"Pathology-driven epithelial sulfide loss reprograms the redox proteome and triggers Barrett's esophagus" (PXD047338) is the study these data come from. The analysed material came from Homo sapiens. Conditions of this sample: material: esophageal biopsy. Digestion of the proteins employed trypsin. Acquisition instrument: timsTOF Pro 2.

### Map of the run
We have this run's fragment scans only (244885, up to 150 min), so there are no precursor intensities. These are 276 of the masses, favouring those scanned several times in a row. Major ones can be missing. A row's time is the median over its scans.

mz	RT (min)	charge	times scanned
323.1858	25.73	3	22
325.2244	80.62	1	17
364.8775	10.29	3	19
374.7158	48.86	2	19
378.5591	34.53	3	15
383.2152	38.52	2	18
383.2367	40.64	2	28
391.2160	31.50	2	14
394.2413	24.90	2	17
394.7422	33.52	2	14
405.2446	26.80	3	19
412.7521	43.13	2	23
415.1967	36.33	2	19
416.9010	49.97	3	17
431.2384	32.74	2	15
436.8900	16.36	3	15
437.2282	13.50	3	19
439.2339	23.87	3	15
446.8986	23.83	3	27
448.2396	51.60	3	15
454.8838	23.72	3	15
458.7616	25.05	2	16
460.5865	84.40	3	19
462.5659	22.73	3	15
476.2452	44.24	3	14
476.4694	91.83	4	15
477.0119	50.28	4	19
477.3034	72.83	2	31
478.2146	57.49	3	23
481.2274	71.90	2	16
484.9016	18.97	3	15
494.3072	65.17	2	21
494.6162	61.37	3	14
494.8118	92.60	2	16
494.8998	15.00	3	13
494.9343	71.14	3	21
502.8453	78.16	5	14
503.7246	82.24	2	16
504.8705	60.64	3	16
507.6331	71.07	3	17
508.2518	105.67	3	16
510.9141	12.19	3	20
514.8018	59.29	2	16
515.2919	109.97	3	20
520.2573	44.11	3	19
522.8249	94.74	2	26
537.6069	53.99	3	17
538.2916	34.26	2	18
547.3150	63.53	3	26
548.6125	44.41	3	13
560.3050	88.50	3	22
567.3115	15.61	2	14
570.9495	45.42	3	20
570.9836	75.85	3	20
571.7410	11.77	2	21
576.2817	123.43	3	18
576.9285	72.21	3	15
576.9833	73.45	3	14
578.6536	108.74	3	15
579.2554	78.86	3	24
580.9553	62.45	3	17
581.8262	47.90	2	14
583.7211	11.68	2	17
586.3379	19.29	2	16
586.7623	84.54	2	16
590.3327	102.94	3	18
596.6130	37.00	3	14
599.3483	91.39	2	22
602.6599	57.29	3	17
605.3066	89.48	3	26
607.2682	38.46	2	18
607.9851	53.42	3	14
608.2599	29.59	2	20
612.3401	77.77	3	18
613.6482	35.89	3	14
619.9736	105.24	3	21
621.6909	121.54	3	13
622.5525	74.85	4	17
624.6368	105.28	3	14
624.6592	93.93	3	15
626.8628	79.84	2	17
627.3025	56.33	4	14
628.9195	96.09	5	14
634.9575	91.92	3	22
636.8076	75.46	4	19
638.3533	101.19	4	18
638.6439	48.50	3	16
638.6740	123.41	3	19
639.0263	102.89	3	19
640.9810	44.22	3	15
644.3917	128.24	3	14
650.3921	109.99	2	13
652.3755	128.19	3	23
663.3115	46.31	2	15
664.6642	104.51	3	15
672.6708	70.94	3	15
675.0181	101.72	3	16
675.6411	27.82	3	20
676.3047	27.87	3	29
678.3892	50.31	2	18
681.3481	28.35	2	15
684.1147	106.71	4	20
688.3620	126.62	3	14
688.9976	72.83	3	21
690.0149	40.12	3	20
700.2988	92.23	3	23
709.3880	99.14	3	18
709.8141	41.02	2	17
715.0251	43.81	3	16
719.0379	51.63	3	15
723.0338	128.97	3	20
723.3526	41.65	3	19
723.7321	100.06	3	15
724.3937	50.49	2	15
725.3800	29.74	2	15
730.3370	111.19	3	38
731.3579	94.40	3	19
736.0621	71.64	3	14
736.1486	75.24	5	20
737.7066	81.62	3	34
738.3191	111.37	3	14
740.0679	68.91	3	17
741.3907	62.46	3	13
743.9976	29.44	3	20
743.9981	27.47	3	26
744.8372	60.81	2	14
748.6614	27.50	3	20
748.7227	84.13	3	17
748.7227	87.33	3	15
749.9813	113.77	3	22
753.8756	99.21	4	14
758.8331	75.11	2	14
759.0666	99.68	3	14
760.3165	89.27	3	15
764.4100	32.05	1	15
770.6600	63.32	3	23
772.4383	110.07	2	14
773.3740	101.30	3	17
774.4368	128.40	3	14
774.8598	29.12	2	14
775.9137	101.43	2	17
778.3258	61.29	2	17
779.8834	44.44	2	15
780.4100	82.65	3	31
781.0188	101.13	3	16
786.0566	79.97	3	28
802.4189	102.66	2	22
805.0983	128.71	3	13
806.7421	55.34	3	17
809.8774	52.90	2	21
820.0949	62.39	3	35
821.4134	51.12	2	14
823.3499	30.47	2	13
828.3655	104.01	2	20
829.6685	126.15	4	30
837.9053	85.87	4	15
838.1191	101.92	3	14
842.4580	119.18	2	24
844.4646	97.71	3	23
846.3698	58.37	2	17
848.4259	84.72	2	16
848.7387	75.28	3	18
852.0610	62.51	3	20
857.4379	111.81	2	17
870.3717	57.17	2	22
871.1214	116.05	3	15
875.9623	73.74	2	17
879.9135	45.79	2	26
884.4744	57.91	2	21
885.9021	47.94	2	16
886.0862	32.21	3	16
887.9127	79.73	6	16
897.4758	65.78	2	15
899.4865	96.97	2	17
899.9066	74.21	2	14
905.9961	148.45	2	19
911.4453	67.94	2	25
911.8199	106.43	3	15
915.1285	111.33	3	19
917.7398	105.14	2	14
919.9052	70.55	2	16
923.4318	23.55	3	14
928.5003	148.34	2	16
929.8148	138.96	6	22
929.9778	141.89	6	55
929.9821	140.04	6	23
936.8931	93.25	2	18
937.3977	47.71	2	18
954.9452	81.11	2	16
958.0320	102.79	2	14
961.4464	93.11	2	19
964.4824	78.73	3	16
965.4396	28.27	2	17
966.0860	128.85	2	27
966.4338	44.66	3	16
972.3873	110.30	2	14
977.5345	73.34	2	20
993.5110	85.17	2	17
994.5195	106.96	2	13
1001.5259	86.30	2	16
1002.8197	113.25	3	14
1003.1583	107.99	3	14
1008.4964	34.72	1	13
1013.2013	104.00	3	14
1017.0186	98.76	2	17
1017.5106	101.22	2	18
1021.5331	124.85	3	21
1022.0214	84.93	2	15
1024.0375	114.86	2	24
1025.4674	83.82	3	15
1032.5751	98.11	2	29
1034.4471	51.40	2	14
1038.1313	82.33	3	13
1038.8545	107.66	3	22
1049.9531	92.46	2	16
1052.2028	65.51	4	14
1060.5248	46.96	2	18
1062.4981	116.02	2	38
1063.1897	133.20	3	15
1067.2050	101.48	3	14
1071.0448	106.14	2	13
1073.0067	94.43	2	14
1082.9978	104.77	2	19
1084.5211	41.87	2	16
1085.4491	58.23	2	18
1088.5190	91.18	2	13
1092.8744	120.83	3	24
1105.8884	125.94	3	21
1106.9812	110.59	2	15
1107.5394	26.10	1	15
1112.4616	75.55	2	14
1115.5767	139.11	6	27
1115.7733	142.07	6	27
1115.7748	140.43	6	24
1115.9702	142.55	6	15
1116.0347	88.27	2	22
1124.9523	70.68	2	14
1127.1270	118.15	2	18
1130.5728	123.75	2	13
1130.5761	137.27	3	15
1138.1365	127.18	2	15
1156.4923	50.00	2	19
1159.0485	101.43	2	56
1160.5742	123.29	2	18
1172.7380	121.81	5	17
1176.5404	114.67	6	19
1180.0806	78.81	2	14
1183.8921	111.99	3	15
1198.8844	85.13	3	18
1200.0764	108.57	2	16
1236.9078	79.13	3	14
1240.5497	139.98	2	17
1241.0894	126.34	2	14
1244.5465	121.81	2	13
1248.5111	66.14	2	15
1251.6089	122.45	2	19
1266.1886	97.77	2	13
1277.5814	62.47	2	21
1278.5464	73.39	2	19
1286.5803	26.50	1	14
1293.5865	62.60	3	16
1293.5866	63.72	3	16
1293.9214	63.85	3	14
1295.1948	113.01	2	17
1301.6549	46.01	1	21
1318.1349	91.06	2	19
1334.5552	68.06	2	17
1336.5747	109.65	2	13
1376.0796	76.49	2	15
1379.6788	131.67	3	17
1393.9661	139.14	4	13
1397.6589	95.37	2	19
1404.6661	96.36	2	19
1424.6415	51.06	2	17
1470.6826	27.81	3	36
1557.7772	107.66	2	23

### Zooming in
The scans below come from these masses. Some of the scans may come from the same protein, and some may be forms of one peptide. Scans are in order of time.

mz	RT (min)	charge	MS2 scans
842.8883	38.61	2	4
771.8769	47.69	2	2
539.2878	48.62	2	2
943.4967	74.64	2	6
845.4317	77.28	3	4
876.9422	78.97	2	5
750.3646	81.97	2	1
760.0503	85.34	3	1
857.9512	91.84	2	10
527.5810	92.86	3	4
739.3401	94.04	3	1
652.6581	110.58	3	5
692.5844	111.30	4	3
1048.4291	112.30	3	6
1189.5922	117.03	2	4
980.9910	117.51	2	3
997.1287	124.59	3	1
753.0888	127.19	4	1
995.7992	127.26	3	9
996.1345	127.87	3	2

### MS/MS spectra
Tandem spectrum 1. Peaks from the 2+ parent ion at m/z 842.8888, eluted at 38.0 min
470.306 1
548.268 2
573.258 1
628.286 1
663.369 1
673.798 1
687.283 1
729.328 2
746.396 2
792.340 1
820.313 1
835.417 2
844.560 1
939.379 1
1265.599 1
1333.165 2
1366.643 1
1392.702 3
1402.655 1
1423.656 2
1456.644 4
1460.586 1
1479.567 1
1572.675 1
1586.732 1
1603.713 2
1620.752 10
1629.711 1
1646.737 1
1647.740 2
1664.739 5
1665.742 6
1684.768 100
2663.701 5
Top hit: IDKLM(+31.99)IEM(+15.99)DGTENK
Posterior probability: 0.40
Next best: none in contention
Protein: Alpha-enolase (ENO1, P06733), if the peptide is right
Peak labels: 470.306 is b4+ | 548.268 is y5+ | 939.379 is y8+ | 1456.644 is y12+ | 1684.768 is prec+

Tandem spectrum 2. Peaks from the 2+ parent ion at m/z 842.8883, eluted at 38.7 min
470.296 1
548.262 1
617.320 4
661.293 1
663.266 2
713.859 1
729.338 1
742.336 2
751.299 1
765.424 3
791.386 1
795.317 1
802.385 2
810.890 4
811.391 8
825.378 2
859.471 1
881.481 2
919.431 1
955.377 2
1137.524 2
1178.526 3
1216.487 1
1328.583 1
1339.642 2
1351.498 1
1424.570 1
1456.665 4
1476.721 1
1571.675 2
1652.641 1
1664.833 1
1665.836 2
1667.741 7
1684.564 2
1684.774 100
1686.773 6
Top hit: IDKLM(+15.99)IEM(+31.99)DGTENK
Posterior probability: 0.40
Next best: none in contention
Protein: Alpha-enolase (ENO1, P06733), if the peptide is right
Peak labels: 470.296 is b4+ | 548.262 is y5+ | 810.890 is prec-CH4SO++ | 859.471 is b7+ | 955.377 is y8+ | 1137.524 is b9+ | 1328.583 is y11+ | 1456.665 is y12+ | 1571.675 is y13+ | 1684.774 is prec+

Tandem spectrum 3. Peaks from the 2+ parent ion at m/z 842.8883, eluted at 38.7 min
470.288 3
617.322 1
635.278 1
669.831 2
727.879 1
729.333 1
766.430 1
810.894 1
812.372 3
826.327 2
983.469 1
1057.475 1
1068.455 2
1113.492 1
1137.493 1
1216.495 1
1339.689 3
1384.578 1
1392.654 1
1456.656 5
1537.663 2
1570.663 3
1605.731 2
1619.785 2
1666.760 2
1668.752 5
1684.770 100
Top hit: IDKLM(+15.99)IEM(+31.99)DGTENK
Posterior probability: 0.40
Next best: none in contention
Protein: Alpha-enolase (ENO1, P06733), if the peptide is right
Peak labels: 470.288 is b4+ | 617.322 is b5+ | 826.327 is y7+ | 1068.455 is y9+ | 1137.493 is b9+ | 1392.654 is y12-CH4SO+ | 1456.656 is y12+ | 1684.770 is prec+

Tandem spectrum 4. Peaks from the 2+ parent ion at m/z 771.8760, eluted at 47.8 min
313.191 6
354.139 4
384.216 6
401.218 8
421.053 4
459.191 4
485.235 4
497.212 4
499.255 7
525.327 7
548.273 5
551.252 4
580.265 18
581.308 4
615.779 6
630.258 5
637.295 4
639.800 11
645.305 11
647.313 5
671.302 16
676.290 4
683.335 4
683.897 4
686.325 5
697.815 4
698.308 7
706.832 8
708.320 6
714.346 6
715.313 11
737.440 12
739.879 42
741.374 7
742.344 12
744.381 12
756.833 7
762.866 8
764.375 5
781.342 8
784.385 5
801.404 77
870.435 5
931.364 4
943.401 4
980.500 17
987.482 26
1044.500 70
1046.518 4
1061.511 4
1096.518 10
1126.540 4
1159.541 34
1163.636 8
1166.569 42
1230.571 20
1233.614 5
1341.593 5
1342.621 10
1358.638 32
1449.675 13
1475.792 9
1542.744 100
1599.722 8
Top hit: LAQAN(+0.98)GWGVM(+15.99)VSHR
Posterior probability: 0.95
Next best: none in contention
Protein: Alpha-enolase (ENO1, P06733)
Peak labels: 313.191 is b3+ | 485.235 is y8-H2O++ | 499.255 is b5+ | 548.273 is y10-CH4SO++ | 580.265 is y10++ | 615.779 is y11++ | 645.305 is y5+ | 671.302 is y12-NH3++ | 706.832 is y13-NH3++ | 739.879 is prec-CH4SO++ | 742.344 is b7+ | 744.381 is y6+ | 762.866 is prec-H2O++ | 784.385 is y7-NH3+ | 801.404 is y7+ | 980.500 is y9-CH4SO+ | 987.482 is y8+ | 1044.500 is y9+ | 1126.540 is b11-H2O+ | 1159.541 is y10+ | 1166.569 is y11-CH4SO+ | 1230.571 is y11+ | 1341.593 is y12-NH3+ | 1358.638 is y12+ | 1542.744 is prec+

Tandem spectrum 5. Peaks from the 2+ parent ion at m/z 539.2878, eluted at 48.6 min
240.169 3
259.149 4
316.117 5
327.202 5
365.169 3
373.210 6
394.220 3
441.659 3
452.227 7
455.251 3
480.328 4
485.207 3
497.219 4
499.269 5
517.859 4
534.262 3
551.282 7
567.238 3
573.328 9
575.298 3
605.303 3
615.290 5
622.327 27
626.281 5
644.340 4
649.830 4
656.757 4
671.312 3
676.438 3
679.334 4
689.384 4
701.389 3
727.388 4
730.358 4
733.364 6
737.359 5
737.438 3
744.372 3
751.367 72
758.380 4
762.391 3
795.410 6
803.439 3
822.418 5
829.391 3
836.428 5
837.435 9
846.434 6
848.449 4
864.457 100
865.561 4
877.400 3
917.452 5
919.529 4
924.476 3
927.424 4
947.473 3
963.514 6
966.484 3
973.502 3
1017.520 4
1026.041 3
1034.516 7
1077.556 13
Top hit: NVIEAVYNR
Posterior probability: 0.99
Next best: none in contention
Protein: Protein phosphatase 1A (PPM1A, P35813)
Peak labels: 327.202 is b3+ | 452.227 is y3+ | 534.262 is y4-NH3+ | 605.303 is y5-NH3+ | 622.327 is y5+ | 733.364 is y6-H2O+ | 751.367 is y6+ | 846.434 is y7-H2O+ | 864.457 is y7+ | 963.514 is y8+

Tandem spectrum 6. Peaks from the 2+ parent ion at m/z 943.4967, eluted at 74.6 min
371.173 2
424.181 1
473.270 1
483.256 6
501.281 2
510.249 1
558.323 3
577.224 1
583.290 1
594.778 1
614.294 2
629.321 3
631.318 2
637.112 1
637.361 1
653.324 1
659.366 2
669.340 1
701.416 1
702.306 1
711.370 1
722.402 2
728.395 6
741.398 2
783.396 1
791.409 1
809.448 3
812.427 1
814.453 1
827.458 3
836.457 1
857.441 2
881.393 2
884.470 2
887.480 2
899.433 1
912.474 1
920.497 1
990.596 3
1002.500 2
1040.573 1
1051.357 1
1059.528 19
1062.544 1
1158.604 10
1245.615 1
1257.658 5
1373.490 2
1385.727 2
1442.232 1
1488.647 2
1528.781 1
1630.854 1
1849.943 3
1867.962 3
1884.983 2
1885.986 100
Top hit: TASAGIQVVGDDLTVTNPK
Posterior probability: 0.99
Next best: none in contention
Protein: Alpha-enolase (ENO1, P06733)
Peak labels: 483.256 is b6-H2O+ | 558.323 is y5+ | 629.321 is b7+ | 659.366 is y6+ | 711.370 is b8-NH3+ | 728.395 is b8+ | 741.398 is y14-NH3++ | 809.448 is b9-H2O+ | 827.458 is b9+ | 857.441 is y17++ | 884.470 is b10+ | 887.480 is y8+ | 1002.500 is y9+ | 1059.528 is y10+ | 1158.604 is y11+ | 1257.658 is y12+ | 1385.727 is y13+ | 1528.781 is b16+ | 1885.986 is prec+

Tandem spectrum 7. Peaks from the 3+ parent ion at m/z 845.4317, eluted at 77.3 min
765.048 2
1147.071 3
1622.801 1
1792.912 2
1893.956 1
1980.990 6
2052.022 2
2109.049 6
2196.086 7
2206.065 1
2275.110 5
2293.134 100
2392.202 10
Top hit: AAVPSGASTGIYEALELRDNDKTR
Posterior probability: 0.90
Next best: none in contention
Protein: Alpha-enolase (ENO1, P06733)
Peak labels: 765.048 is y21+++ | 1147.071 is y21++ | 1622.801 is y13+ | 1792.912 is y15+ | 1893.956 is y16+ | 1980.990 is y17+ | 2052.022 is y18+ | 2109.049 is y19+ | 2196.086 is y20+ | 2275.110 is y21-H2O+ | 2293.134 is y21+ | 2392.202 is y22+

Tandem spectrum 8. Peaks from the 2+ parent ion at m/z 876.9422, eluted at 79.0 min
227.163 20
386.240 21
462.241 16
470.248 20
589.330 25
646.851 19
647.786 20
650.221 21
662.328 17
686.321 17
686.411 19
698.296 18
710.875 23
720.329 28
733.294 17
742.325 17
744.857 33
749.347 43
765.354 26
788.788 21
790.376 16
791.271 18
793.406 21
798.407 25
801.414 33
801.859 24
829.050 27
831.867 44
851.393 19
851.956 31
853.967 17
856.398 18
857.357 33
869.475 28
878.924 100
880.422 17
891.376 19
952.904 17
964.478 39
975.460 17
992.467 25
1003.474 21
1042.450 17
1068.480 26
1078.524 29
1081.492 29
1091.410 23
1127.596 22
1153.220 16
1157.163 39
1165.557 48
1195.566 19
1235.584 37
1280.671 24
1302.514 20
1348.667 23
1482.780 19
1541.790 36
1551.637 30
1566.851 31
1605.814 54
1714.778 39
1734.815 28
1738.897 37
Top hit: FKEIAEAYDVLSDPR
Posterior probability: 0.90
Next best: none in contention
Protein: DnaJ homolog subfamily B member 1 (DNAJB1, P25685)
Peak labels: 589.330 is b5+ | 801.414 is y7+ | 964.478 is y8+ | 1235.584 is y11+ | 1348.667 is y12+ | 1605.814 is y14+

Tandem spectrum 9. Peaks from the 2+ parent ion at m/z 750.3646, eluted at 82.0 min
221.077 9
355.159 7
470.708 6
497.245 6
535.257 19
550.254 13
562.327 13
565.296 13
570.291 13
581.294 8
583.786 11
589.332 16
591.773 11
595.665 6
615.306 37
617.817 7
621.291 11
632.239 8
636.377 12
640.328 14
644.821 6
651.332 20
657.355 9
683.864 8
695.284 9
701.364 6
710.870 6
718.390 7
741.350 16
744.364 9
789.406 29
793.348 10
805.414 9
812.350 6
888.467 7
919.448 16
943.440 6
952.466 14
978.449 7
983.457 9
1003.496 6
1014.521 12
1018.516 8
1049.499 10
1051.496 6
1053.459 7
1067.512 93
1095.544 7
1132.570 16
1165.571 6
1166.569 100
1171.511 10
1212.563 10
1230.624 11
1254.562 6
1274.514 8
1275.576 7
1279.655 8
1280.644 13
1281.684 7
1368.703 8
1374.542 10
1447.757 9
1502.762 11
Top hit: FKEIAEAYDVLSD
Posterior probability: 0.99
Next best: none in contention
Protein: DnaJ homolog subfamily B member 1 (DNAJB1, P25685) (or a close relative)
Peak labels: 221.077 is y2+ | 583.786 is b10++ | 589.332 is b5+ | 640.328 is b11++ | 701.364 is b6-NH3+ | 718.390 is b6+ | 741.350 is prec-H2O++ | 789.406 is b7+ | 952.466 is b8+ | 1049.499 is b9-H2O+ | 1067.512 is b9+ | 1166.569 is b10+ | 1279.655 is b11+

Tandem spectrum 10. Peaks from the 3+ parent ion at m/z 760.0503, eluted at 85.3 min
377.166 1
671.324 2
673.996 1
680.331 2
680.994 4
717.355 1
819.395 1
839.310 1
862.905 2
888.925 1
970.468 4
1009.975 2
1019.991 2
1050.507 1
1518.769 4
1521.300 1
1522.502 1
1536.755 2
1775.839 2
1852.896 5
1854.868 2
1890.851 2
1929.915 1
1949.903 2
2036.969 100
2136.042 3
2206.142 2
Relative to scan 7, this peptide measures about 256.14 Da lighter. Shifted by that mass: scan 7's y15+ to 1536.755 (y13+ here), y19+ to 1852.896 (y17+ here), y21+ to 2036.969 (y19+ here), y22+ to 2136.042 (y20+ here).
Top hit: AAVPSGASTGIYEALELRDN(+0.98)DK
Posterior probability: 0.85
Next best: none in contention
Protein: Alpha-enolase (ENO1, P06733)
Peak labels: 377.166 is y3+ | 819.395 is y14++ | 862.905 is y15++ | 970.468 is y18++ | 1009.975 is y19-H2O++ | 1518.769 is y13-H2O+ | 1536.755 is y13+ | 1852.896 is y17+ | 2036.969 is y19+ | 2136.042 is y20+

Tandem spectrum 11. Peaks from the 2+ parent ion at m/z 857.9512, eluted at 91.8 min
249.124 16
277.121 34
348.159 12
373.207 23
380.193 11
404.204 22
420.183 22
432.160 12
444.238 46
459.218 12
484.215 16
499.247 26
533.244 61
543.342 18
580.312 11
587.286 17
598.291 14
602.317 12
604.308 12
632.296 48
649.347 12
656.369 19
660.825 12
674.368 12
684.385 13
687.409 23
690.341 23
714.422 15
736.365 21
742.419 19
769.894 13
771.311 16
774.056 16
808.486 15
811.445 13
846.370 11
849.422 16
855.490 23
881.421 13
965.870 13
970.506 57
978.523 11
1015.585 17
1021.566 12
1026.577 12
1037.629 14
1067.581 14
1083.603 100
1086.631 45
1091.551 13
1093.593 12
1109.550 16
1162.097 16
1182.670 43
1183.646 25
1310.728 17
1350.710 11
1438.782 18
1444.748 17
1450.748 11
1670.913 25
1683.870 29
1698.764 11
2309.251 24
Top hit: M(+15.99)IASQVVDINLAAEPK
Posterior probability: 0.90
Next best: none in contention
Protein: Heterogeneous nuclear ribonucleoprotein C-like 1 (HNRNPCL1, O60812) (or a close relative)
Peak labels: 373.207 is y3+ | 444.238 is y4+ | 742.419 is y7+ | 855.490 is y8+ | 970.506 is y9+

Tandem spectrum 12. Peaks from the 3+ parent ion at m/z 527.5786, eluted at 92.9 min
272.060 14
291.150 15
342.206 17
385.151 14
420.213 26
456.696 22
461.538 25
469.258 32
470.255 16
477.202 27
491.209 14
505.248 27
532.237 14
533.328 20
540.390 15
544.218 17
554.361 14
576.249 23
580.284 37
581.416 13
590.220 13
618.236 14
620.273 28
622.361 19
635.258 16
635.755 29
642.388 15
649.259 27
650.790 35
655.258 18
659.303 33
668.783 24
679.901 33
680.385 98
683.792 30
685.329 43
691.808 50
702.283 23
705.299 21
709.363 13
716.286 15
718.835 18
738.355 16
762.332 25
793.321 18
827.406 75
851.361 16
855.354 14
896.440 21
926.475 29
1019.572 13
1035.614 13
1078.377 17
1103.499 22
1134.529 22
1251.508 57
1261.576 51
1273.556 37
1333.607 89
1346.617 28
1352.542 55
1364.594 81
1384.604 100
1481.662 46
Top hit: VVIGM(+15.99)DVAASEFFR with an aluminium ion in place of three protons (+23.958 Da) (unlocalised)
Posterior probability: 0.90
Next best: none in contention
Protein: Alpha-enolase (ENO1, P06733)
Peak labels: 461.538 is y12+++ | 469.258 is y3+ | 580.284 is y4-H2O+ | 635.258 is y11++ | 655.258 is b6+ | 685.329 is y5+ | 691.808 is y12++ | 738.355 is y6-H2O+ | 827.406 is y7+ | 926.475 is y8+ | 1251.508 is y11-H2O+ | 1364.594 is y12-H2O+ | 1481.662 is y13+

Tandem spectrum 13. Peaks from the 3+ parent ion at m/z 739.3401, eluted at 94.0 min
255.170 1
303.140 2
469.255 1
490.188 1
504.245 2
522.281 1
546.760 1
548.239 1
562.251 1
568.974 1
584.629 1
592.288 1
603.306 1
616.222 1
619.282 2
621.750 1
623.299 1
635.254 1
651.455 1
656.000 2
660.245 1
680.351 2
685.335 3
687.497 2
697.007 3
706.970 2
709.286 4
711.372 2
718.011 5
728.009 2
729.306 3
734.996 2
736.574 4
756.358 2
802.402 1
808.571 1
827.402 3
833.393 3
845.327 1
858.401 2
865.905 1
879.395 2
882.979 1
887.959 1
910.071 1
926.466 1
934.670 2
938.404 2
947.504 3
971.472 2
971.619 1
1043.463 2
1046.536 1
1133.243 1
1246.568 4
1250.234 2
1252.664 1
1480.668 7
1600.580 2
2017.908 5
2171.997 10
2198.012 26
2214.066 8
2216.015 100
Top hit: AGYTDKVVIGM(+15.99)DVAASEFFR plus an aluminium ion in place of three protons (+23.958 Da), site not determined
Posterior probability: 0.40
Next best: none in contention
Protein: Alpha-enolase (ENO1, P06733), if the peptide is right
Peak labels: 469.255 is y3+ | 660.245 is b6+ | 685.335 is y5+ | 718.011 is prec-CH4SO+++ | 756.358 is y6+ | 827.402 is y7+ | 858.401 is b8+ | 926.466 is y8+ | 971.472 is b9+ | 2216.015 is prec+

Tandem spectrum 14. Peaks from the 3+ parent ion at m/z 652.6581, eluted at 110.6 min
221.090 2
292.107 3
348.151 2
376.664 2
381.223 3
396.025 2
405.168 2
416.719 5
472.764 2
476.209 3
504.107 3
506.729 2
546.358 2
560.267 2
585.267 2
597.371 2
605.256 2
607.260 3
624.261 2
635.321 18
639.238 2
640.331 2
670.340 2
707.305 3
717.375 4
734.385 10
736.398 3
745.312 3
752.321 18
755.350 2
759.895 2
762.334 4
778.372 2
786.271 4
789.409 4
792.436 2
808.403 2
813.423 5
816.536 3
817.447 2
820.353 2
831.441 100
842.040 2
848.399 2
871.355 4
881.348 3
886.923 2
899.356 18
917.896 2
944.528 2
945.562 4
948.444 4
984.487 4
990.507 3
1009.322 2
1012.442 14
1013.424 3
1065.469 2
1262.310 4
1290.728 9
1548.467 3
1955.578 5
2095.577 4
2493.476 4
Top hit: LAM(+31.99)QEFM(+15.99)ILPVGAANFR
Posterior probability: 0.85
Next best: none in contention
Protein: Alpha-enolase (ENO1, P06733)
Peak labels: 348.151 is b3+ | 472.764 is y9++ | 476.209 is b4+ | 605.256 is b5+ | 635.321 is y6+ | 734.385 is y7+ | 752.321 is b6+ | 831.441 is y8+ | 881.348 is b7-H2O+ | 899.356 is b7+ | 944.528 is y9+ | 948.444 is b8-CH4SO+ | 1012.442 is b8+

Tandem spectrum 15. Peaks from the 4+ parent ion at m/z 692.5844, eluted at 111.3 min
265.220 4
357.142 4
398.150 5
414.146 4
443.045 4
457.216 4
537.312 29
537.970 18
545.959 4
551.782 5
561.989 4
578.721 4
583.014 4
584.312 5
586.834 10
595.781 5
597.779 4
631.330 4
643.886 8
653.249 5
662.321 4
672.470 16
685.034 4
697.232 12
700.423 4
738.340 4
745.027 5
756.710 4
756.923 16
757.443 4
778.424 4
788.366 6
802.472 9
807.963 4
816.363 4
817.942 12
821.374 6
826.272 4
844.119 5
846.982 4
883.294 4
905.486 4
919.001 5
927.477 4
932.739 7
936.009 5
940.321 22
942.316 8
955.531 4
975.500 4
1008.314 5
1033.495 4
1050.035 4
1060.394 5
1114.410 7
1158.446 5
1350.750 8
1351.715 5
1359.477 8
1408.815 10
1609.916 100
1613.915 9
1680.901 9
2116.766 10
Top hit: DATNVGDEGGFAPNILENKEGLELLK, carrying an aluminium ion in place of three protons (+23.958 Da) at an undetermined site
Posterior probability: 0.40
Next best: none in contention
Protein: Alpha-enolase (ENO1, P06733), if the peptide is right
Peak labels: 537.312 is y14+++ | 586.834 is y10++ | 697.232 is b7+ | 756.923 is y13++ | 826.272 is b8+ | 883.294 is b9+ | 940.321 is b10+ | 1158.446 is b12+ | 1609.916 is y14+

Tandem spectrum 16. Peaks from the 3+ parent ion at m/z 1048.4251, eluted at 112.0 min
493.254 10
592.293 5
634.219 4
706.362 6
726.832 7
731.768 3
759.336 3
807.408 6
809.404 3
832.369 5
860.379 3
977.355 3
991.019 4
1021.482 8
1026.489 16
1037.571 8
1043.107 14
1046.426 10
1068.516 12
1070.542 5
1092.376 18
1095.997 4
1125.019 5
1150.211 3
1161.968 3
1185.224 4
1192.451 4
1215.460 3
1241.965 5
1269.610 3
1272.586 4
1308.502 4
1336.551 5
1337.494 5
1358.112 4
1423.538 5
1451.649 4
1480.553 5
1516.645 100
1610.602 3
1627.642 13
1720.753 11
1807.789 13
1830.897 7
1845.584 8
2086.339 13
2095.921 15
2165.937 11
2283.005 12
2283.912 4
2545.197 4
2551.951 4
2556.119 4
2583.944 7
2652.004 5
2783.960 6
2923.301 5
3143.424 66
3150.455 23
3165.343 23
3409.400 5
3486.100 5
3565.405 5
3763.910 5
Top hit: NGEEGM(+15.99)DIDDPFSGFPMGM(+31.99)GGFTNVNFGR
Posterior probability: 0.30
Next best: NGEEGM(+15.99)DIDDPFSGFPM(+31.99)GMGGFTNVNFGR (0.10)
Too few site-determining ions to place the modification firmly.
Protein: DnaJ homolog subfamily B member 1 (DNAJB1, P25685), if the peptide is right
Peak labels, assuming the first: 493.254 is y4+ | 634.219 is b6+ | 706.362 is y6+ | 807.408 is y7+ | 832.369 is y15++ | 977.355 is b9+ | 1068.516 is y10+ | 1092.376 is b10+ | 1423.538 is b13+ | 1480.553 is b14+ | 1516.645 is y14+ | 1610.602 is b15-NH3+ | 1627.642 is b15+ | 1720.753 is y16+ | 1807.789 is y17+ | 2551.951 is b24+

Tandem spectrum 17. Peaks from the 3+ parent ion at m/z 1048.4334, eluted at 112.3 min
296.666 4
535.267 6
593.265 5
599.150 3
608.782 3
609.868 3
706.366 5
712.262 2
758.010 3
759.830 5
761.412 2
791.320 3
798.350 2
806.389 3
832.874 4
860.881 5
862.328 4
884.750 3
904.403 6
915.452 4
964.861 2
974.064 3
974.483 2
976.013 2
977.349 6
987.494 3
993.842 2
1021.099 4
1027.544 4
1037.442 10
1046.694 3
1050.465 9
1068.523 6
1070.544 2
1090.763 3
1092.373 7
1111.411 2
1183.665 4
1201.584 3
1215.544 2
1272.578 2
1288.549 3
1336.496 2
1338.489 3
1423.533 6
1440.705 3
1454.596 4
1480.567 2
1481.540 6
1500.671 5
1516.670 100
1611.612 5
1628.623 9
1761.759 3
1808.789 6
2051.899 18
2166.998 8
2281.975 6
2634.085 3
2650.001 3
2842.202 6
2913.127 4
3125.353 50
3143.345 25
Top hit: NGEEGM(+15.99)DIDDPFSGFPMGM(+31.99)GGFTNVNFGR
Posterior probability: 0.30
Next best: NGEEGM(+15.99)DIDDPFSGFPM(+31.99)GMGGFTNVNFGR (0.10)
Too few site-determining ions to place the modification firmly.
Protein: DnaJ homolog subfamily B member 1 (DNAJB1, P25685), if the peptide is right
Peak labels, assuming the first: 296.666 is y5++ | 706.366 is y6+ | 860.881 is y16++ | 862.328 is b8+ | 904.403 is y17++ | 977.349 is b9+ | 1068.523 is y10+ | 1092.373 is b10+ | 1288.549 is y12+ | 1336.496 is b12+ | 1423.533 is b13+ | 1480.567 is b14+ | 1516.670 is y14+ | 2051.899 is y19+ | 2281.975 is y21+

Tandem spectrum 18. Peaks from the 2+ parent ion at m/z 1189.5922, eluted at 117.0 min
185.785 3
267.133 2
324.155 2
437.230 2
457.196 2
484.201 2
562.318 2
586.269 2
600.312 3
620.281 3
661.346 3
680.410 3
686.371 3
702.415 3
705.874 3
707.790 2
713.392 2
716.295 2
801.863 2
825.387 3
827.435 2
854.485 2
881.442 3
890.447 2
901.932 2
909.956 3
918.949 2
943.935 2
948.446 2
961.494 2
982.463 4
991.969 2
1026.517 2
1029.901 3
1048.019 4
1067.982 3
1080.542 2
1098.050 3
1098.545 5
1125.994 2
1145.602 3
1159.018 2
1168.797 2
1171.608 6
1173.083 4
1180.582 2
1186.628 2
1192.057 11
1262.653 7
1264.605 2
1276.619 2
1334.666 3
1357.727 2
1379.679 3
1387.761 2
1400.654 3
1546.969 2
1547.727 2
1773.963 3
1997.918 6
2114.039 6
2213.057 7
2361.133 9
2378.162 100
Top hit: EPPLELKDTDAAVGDNIGYITF
Posterior probability: 0.85
Next best: none in contention
Protein: Actin-related protein 2/3 complex subunit 2 (ARPC2, O15144)
Peak labels: 267.133 is y2+ | 324.155 is b3+ | 600.312 is y5+ | 661.346 is b6-H2O+ | 713.392 is y6+ | 827.435 is y7+ | 881.442 is b17-NH3++ | 909.956 is b18-NH3++ | 982.463 is y9-NH3+ | 1048.019 is b20-NH3++ | 1080.542 is y10-H2O+ | 1098.050 is b21-H2O++ | 1098.545 is y10+ | 1180.582 is prec-H2O++ | 1379.679 is b13+ | 2213.057 is b21+ | 2378.162 is prec+

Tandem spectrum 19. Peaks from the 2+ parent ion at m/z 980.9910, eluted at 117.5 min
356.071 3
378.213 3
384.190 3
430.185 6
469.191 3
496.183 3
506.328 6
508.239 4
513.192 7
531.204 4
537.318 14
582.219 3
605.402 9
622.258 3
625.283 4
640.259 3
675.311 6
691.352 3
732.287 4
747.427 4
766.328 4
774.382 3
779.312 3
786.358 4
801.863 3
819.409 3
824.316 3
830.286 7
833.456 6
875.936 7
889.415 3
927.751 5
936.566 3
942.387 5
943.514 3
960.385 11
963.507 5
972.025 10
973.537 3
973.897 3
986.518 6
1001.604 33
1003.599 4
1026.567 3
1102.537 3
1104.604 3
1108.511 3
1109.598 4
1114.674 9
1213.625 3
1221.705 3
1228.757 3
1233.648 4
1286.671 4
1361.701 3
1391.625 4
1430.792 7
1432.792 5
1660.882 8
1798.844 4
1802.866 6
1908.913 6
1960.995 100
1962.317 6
Top hit: EGDQTSNN(+0.98)IPADIVFVLK
Posterior probability: 0.65
Next best: EGDQTSN(+0.98)NIPADIVFVLK (0.25)
Too few site-determining ions to place the modification firmly.
Protein: DnaJ homolog subfamily B member 1 (DNAJB1, P25685)
Peak labels, assuming the first: 506.328 is y4+ | 513.192 is b5-H2O+ | 531.204 is b5+ | 605.402 is y5+ | 732.287 is b7+ | 830.286 is b8-NH3+ | 942.387 is b9-H2O+ | 960.385 is b9+ | 1001.604 is y9+ | 1114.674 is y10+ | 1430.792 is y13+ | 1960.995 is prec+

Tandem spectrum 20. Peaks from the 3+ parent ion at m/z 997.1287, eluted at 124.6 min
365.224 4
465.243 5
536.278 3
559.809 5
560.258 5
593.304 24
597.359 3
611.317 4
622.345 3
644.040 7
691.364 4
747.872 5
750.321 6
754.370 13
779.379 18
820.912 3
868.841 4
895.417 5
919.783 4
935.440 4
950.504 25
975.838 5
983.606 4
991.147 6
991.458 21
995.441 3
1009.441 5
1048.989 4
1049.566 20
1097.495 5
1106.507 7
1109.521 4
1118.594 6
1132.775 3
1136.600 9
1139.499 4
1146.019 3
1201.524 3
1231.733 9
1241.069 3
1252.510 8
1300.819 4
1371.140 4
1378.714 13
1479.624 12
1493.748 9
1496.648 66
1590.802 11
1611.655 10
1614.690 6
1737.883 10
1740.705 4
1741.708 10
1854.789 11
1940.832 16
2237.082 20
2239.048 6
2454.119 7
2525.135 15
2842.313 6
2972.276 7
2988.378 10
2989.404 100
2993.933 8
Top hit: SFIKDYPVVSIEDPFDQDDWGAW(+3.99)QK
Posterior probability: 0.85
Next best: none in contention
Protein: Alpha-enolase (ENO1, P06733)
Peak labels: 465.243 is y3+ | 536.278 is y4+ | 593.304 is y5+ | 754.370 is b6+ | 779.379 is y6+ | 950.504 is b8+ | 991.147 is prec-H2O+++ | 991.458 is prec-NH3+++ | 1009.441 is y8+ | 1049.566 is b9+ | 1097.495 is b19-NH3++ | 1109.521 is y19-H2O++ | 1118.594 is b10-H2O+ | 1136.600 is b10+ | 1252.510 is y10+ | 1378.714 is b12+ | 1479.624 is y12-NH3+ | 1493.748 is b13+ | 1496.648 is y12+ | 1590.802 is b14+ | 1611.655 is y13+ | 1737.883 is b15+ | 1740.705 is y14+ | 1940.832 is y16+ | 2454.119 is b21+ | 2525.135 is b22+

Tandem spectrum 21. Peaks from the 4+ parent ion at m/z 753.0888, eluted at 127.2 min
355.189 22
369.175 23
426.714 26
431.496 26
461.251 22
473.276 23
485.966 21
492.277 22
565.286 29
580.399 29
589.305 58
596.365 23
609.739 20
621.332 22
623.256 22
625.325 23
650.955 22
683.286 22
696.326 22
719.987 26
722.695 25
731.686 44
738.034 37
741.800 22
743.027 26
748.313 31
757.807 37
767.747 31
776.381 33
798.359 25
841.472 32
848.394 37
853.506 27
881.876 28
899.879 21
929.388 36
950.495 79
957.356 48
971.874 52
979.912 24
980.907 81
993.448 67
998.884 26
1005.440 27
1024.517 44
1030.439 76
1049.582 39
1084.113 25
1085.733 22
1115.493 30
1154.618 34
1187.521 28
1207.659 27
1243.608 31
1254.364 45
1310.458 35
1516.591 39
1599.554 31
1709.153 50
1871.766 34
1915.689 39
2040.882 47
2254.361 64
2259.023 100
Top hit: SFIKDYPVVSIEDPFDQDDWGAWQK with an aluminium ion in place of three protons (+23.958 Da); the site is not settled
Posterior probability: 0.40
Next best: none in contention
Protein: Alpha-enolase (ENO1, P06733), if the peptide is right
Peak labels: 369.175 is b6-NH3++ | 461.251 is y3+ | 589.305 is y5+ | 950.495 is b8+ | 980.907 is y16++ | 1005.440 is y8+ | 1030.439 is y17++ | 1049.582 is b9+ | 1115.493 is y9-H2O+ | 1516.591 is y12+

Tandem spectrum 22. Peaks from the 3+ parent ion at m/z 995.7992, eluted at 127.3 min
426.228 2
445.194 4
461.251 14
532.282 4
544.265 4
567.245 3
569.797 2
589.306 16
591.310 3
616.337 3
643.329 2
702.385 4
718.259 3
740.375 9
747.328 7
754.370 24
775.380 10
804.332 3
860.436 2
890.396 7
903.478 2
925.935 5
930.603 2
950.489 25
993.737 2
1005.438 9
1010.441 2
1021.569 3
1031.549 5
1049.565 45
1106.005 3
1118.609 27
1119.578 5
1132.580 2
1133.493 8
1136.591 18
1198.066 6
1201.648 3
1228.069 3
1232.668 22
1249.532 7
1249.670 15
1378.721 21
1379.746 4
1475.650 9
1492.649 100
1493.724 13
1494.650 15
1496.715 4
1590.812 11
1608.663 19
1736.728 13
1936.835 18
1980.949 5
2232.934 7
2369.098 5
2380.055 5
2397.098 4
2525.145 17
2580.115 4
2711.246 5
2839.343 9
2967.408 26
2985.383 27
Against scan 20, the neutral mass is about 3.99 Da lighter. Recurring here: that scan's b6+, b8+, b9+, b10+, b12+, b13+, b14+ and b22+. Shifted by that mass: scan 20's y3+ to 461.251, y4+ to 532.282, y5+ to 589.306, y6+ to 775.380, y8+ to 1005.438.
Top hit: SFIKDYPVVSIEDPFDQDDWGAWQK
Posterior probability: 0.99
Next best: none in contention
Protein: Alpha-enolase (ENO1, P06733)
Peak labels: 445.194 is int. SIED | 461.251 is y3+ | 532.282 is y4+ | 567.245 is y9++ | 589.306 is y5+ | 591.310 is b5+ | 616.337 is b11-H2O++ | 754.370 is b6+ | 775.380 is y6+ | 804.332 is y13++ | 860.436 is b15-H2O++ | 950.489 is b8+ | 1005.438 is y8+ | 1021.569 is a9+ | 1031.549 is b9-H2O+ | 1049.565 is b9+ | 1106.005 is b19++ | 1118.609 is b10-H2O+ | 1119.578 is b10-NH3+ | 1133.493 is y9+ | 1136.591 is b10+ | 1198.066 is y20++ | 1232.668 is b11-NH3+ | 1249.670 is b11+ | 1378.721 is b12+ | 1475.650 is y12-NH3+ | 1492.649 is y12+ | 1493.724 is b13+ | 1590.812 is b14+ | 1736.728 is y14+ | 1936.835 is y16+ | 1980.949 is b17+ | 2369.098 is a20+ | 2380.055 is b20-NH3+ | 2397.098 is b20+ | 2525.145 is b22+ | 2711.246 is b23+ | 2839.343 is b24+ | 2985.383 is prec+

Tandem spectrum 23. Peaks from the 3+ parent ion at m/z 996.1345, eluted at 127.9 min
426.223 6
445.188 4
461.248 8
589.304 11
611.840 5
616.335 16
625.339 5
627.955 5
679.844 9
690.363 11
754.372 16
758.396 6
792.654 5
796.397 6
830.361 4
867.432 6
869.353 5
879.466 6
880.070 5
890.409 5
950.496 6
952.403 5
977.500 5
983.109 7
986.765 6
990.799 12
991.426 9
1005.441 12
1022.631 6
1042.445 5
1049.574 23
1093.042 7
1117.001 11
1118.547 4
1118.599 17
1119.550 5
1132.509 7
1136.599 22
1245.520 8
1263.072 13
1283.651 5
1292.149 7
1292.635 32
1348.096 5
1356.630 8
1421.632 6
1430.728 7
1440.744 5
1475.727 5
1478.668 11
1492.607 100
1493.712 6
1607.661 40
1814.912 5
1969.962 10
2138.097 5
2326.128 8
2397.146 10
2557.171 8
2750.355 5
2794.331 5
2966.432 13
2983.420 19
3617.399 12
Top hit: SFIKDYPVVSIEDPFDQDDWGAWQK picked at isotope +1
Posterior probability: 0.75
Next best: SFIKDYPVVSIEDPFDQ(+0.98)DDWGAWQK (0.10)
The 1 Da shift has two readings: isotope or deamidation.
Protein: Alpha-enolase (ENO1, P06733)
Peak labels, assuming the first: 426.223 is b7++ | 445.188 is int. SIED | 461.248 is y3+ | 589.304 is y5+ | 616.335 is b11-H2O++ | 625.339 is b11++ | 754.372 is b6+ | 880.070 is y22+++ | 890.409 is y7+ | 950.496 is b8+ | 1005.441 is y8+ | 1049.574 is b9+ | 1118.599 is b10-H2O+ | 1119.550 is b10-NH3+ | 1136.599 is b10+ | 1263.072 is b22++ | 1475.727 is b13-H2O+ | 1607.661 is y13+

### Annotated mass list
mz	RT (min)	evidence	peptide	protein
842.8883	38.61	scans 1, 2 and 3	IDKLM(+15.99)IEM(+31.99)DGTENK (only a guess)	ENO1, if the peptide is right
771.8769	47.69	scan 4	LAQAN(+0.98)GWGVM(+15.99)VSHR	ENO1
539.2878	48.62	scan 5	NVIEAVYNR	PPM1A
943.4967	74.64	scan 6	TASAGIQVVGDDLTVTNPK	ENO1
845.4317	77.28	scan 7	AAVPSGASTGIYEALELRDNDKTR	ENO1
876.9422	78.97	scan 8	FKEIAEAYDVLSDPR	DNAJB1
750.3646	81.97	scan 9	FKEIAEAYDVLSD	DNAJB1 (or a close relative)
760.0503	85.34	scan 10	AAVPSGASTGIYEALELRDN(+0.98)DK	ENO1
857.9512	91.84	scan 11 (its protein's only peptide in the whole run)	M(+15.99)IASQVVDINLAAEPK	HNRNPCL1 (or a close relative) (rests on one peptide)
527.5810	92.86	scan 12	VVIGM(+15.99)DVAASEFFR with an aluminium ion in place of three protons (+23.958 Da); the site is not settled	ENO1
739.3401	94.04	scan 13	AGYTDKVVIGM(+15.99)DVAASEFFR + an aluminium ion in place of three protons (+23.958 Da) (site open) (only a guess)	ENO1, if the peptide is right
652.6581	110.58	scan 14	LAM(+31.99)QEFM(+15.99)ILPVGAANFR	ENO1
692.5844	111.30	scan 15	DATNVGDEGGFAPNILENKEGLELLK, carrying an aluminium ion in place of three protons (+23.958 Da) at an undetermined site (only a guess)	ENO1, if the peptide is right
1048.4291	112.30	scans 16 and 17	NGEEGM(+15.99)DIDDPFSGFPMGM(+31.99)GGFTNVNFGR (only a guess)	DNAJB1, if the peptide is right
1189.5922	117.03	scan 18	EPPLELKDTDAAVGDNIGYITF	ARPC2
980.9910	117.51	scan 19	EGDQTSNN(+0.98)IPADIVFVLK (site uncertain)	DNAJB1
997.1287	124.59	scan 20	SFIKDYPVVSIEDPFDQDDWGAW(+3.99)QK	ENO1
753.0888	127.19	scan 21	SFIKDYPVVSIEDPFDQDDWGAWQK plus an aluminium ion in place of three protons (+23.958 Da), site not determined (only a guess)	ENO1, if the peptide is right
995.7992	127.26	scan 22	SFIKDYPVVSIEDPFDQDDWGAWQK	ENO1
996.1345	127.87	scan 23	SFIKDYPVVSIEDPFDQDDWGAWQK picked at isotope +1 (uncertain)	ENO1

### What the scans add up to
- Scans 4, 6, 7, 10, 12, 14, 20, 22 and 23: 7 peptides of Alpha-enolase (ENO1, P06733). These scans cover residues 33-56, 163-179, 240-253, 282-306, 308-326 and 359-372 of its 434 residues. Scans 1, 2, 3, 13, 15 and 21 may belong here too.
- Scans 8, 9 and 19: 3 peptides of DnaJ homolog subfamily B member 1 (DNAJB1, P25685). These scans cover residues 45-59 and 223-240 of its 340 residues. 1 of the peptides could also come from a close relative. Scans 16 and 17 may belong here too.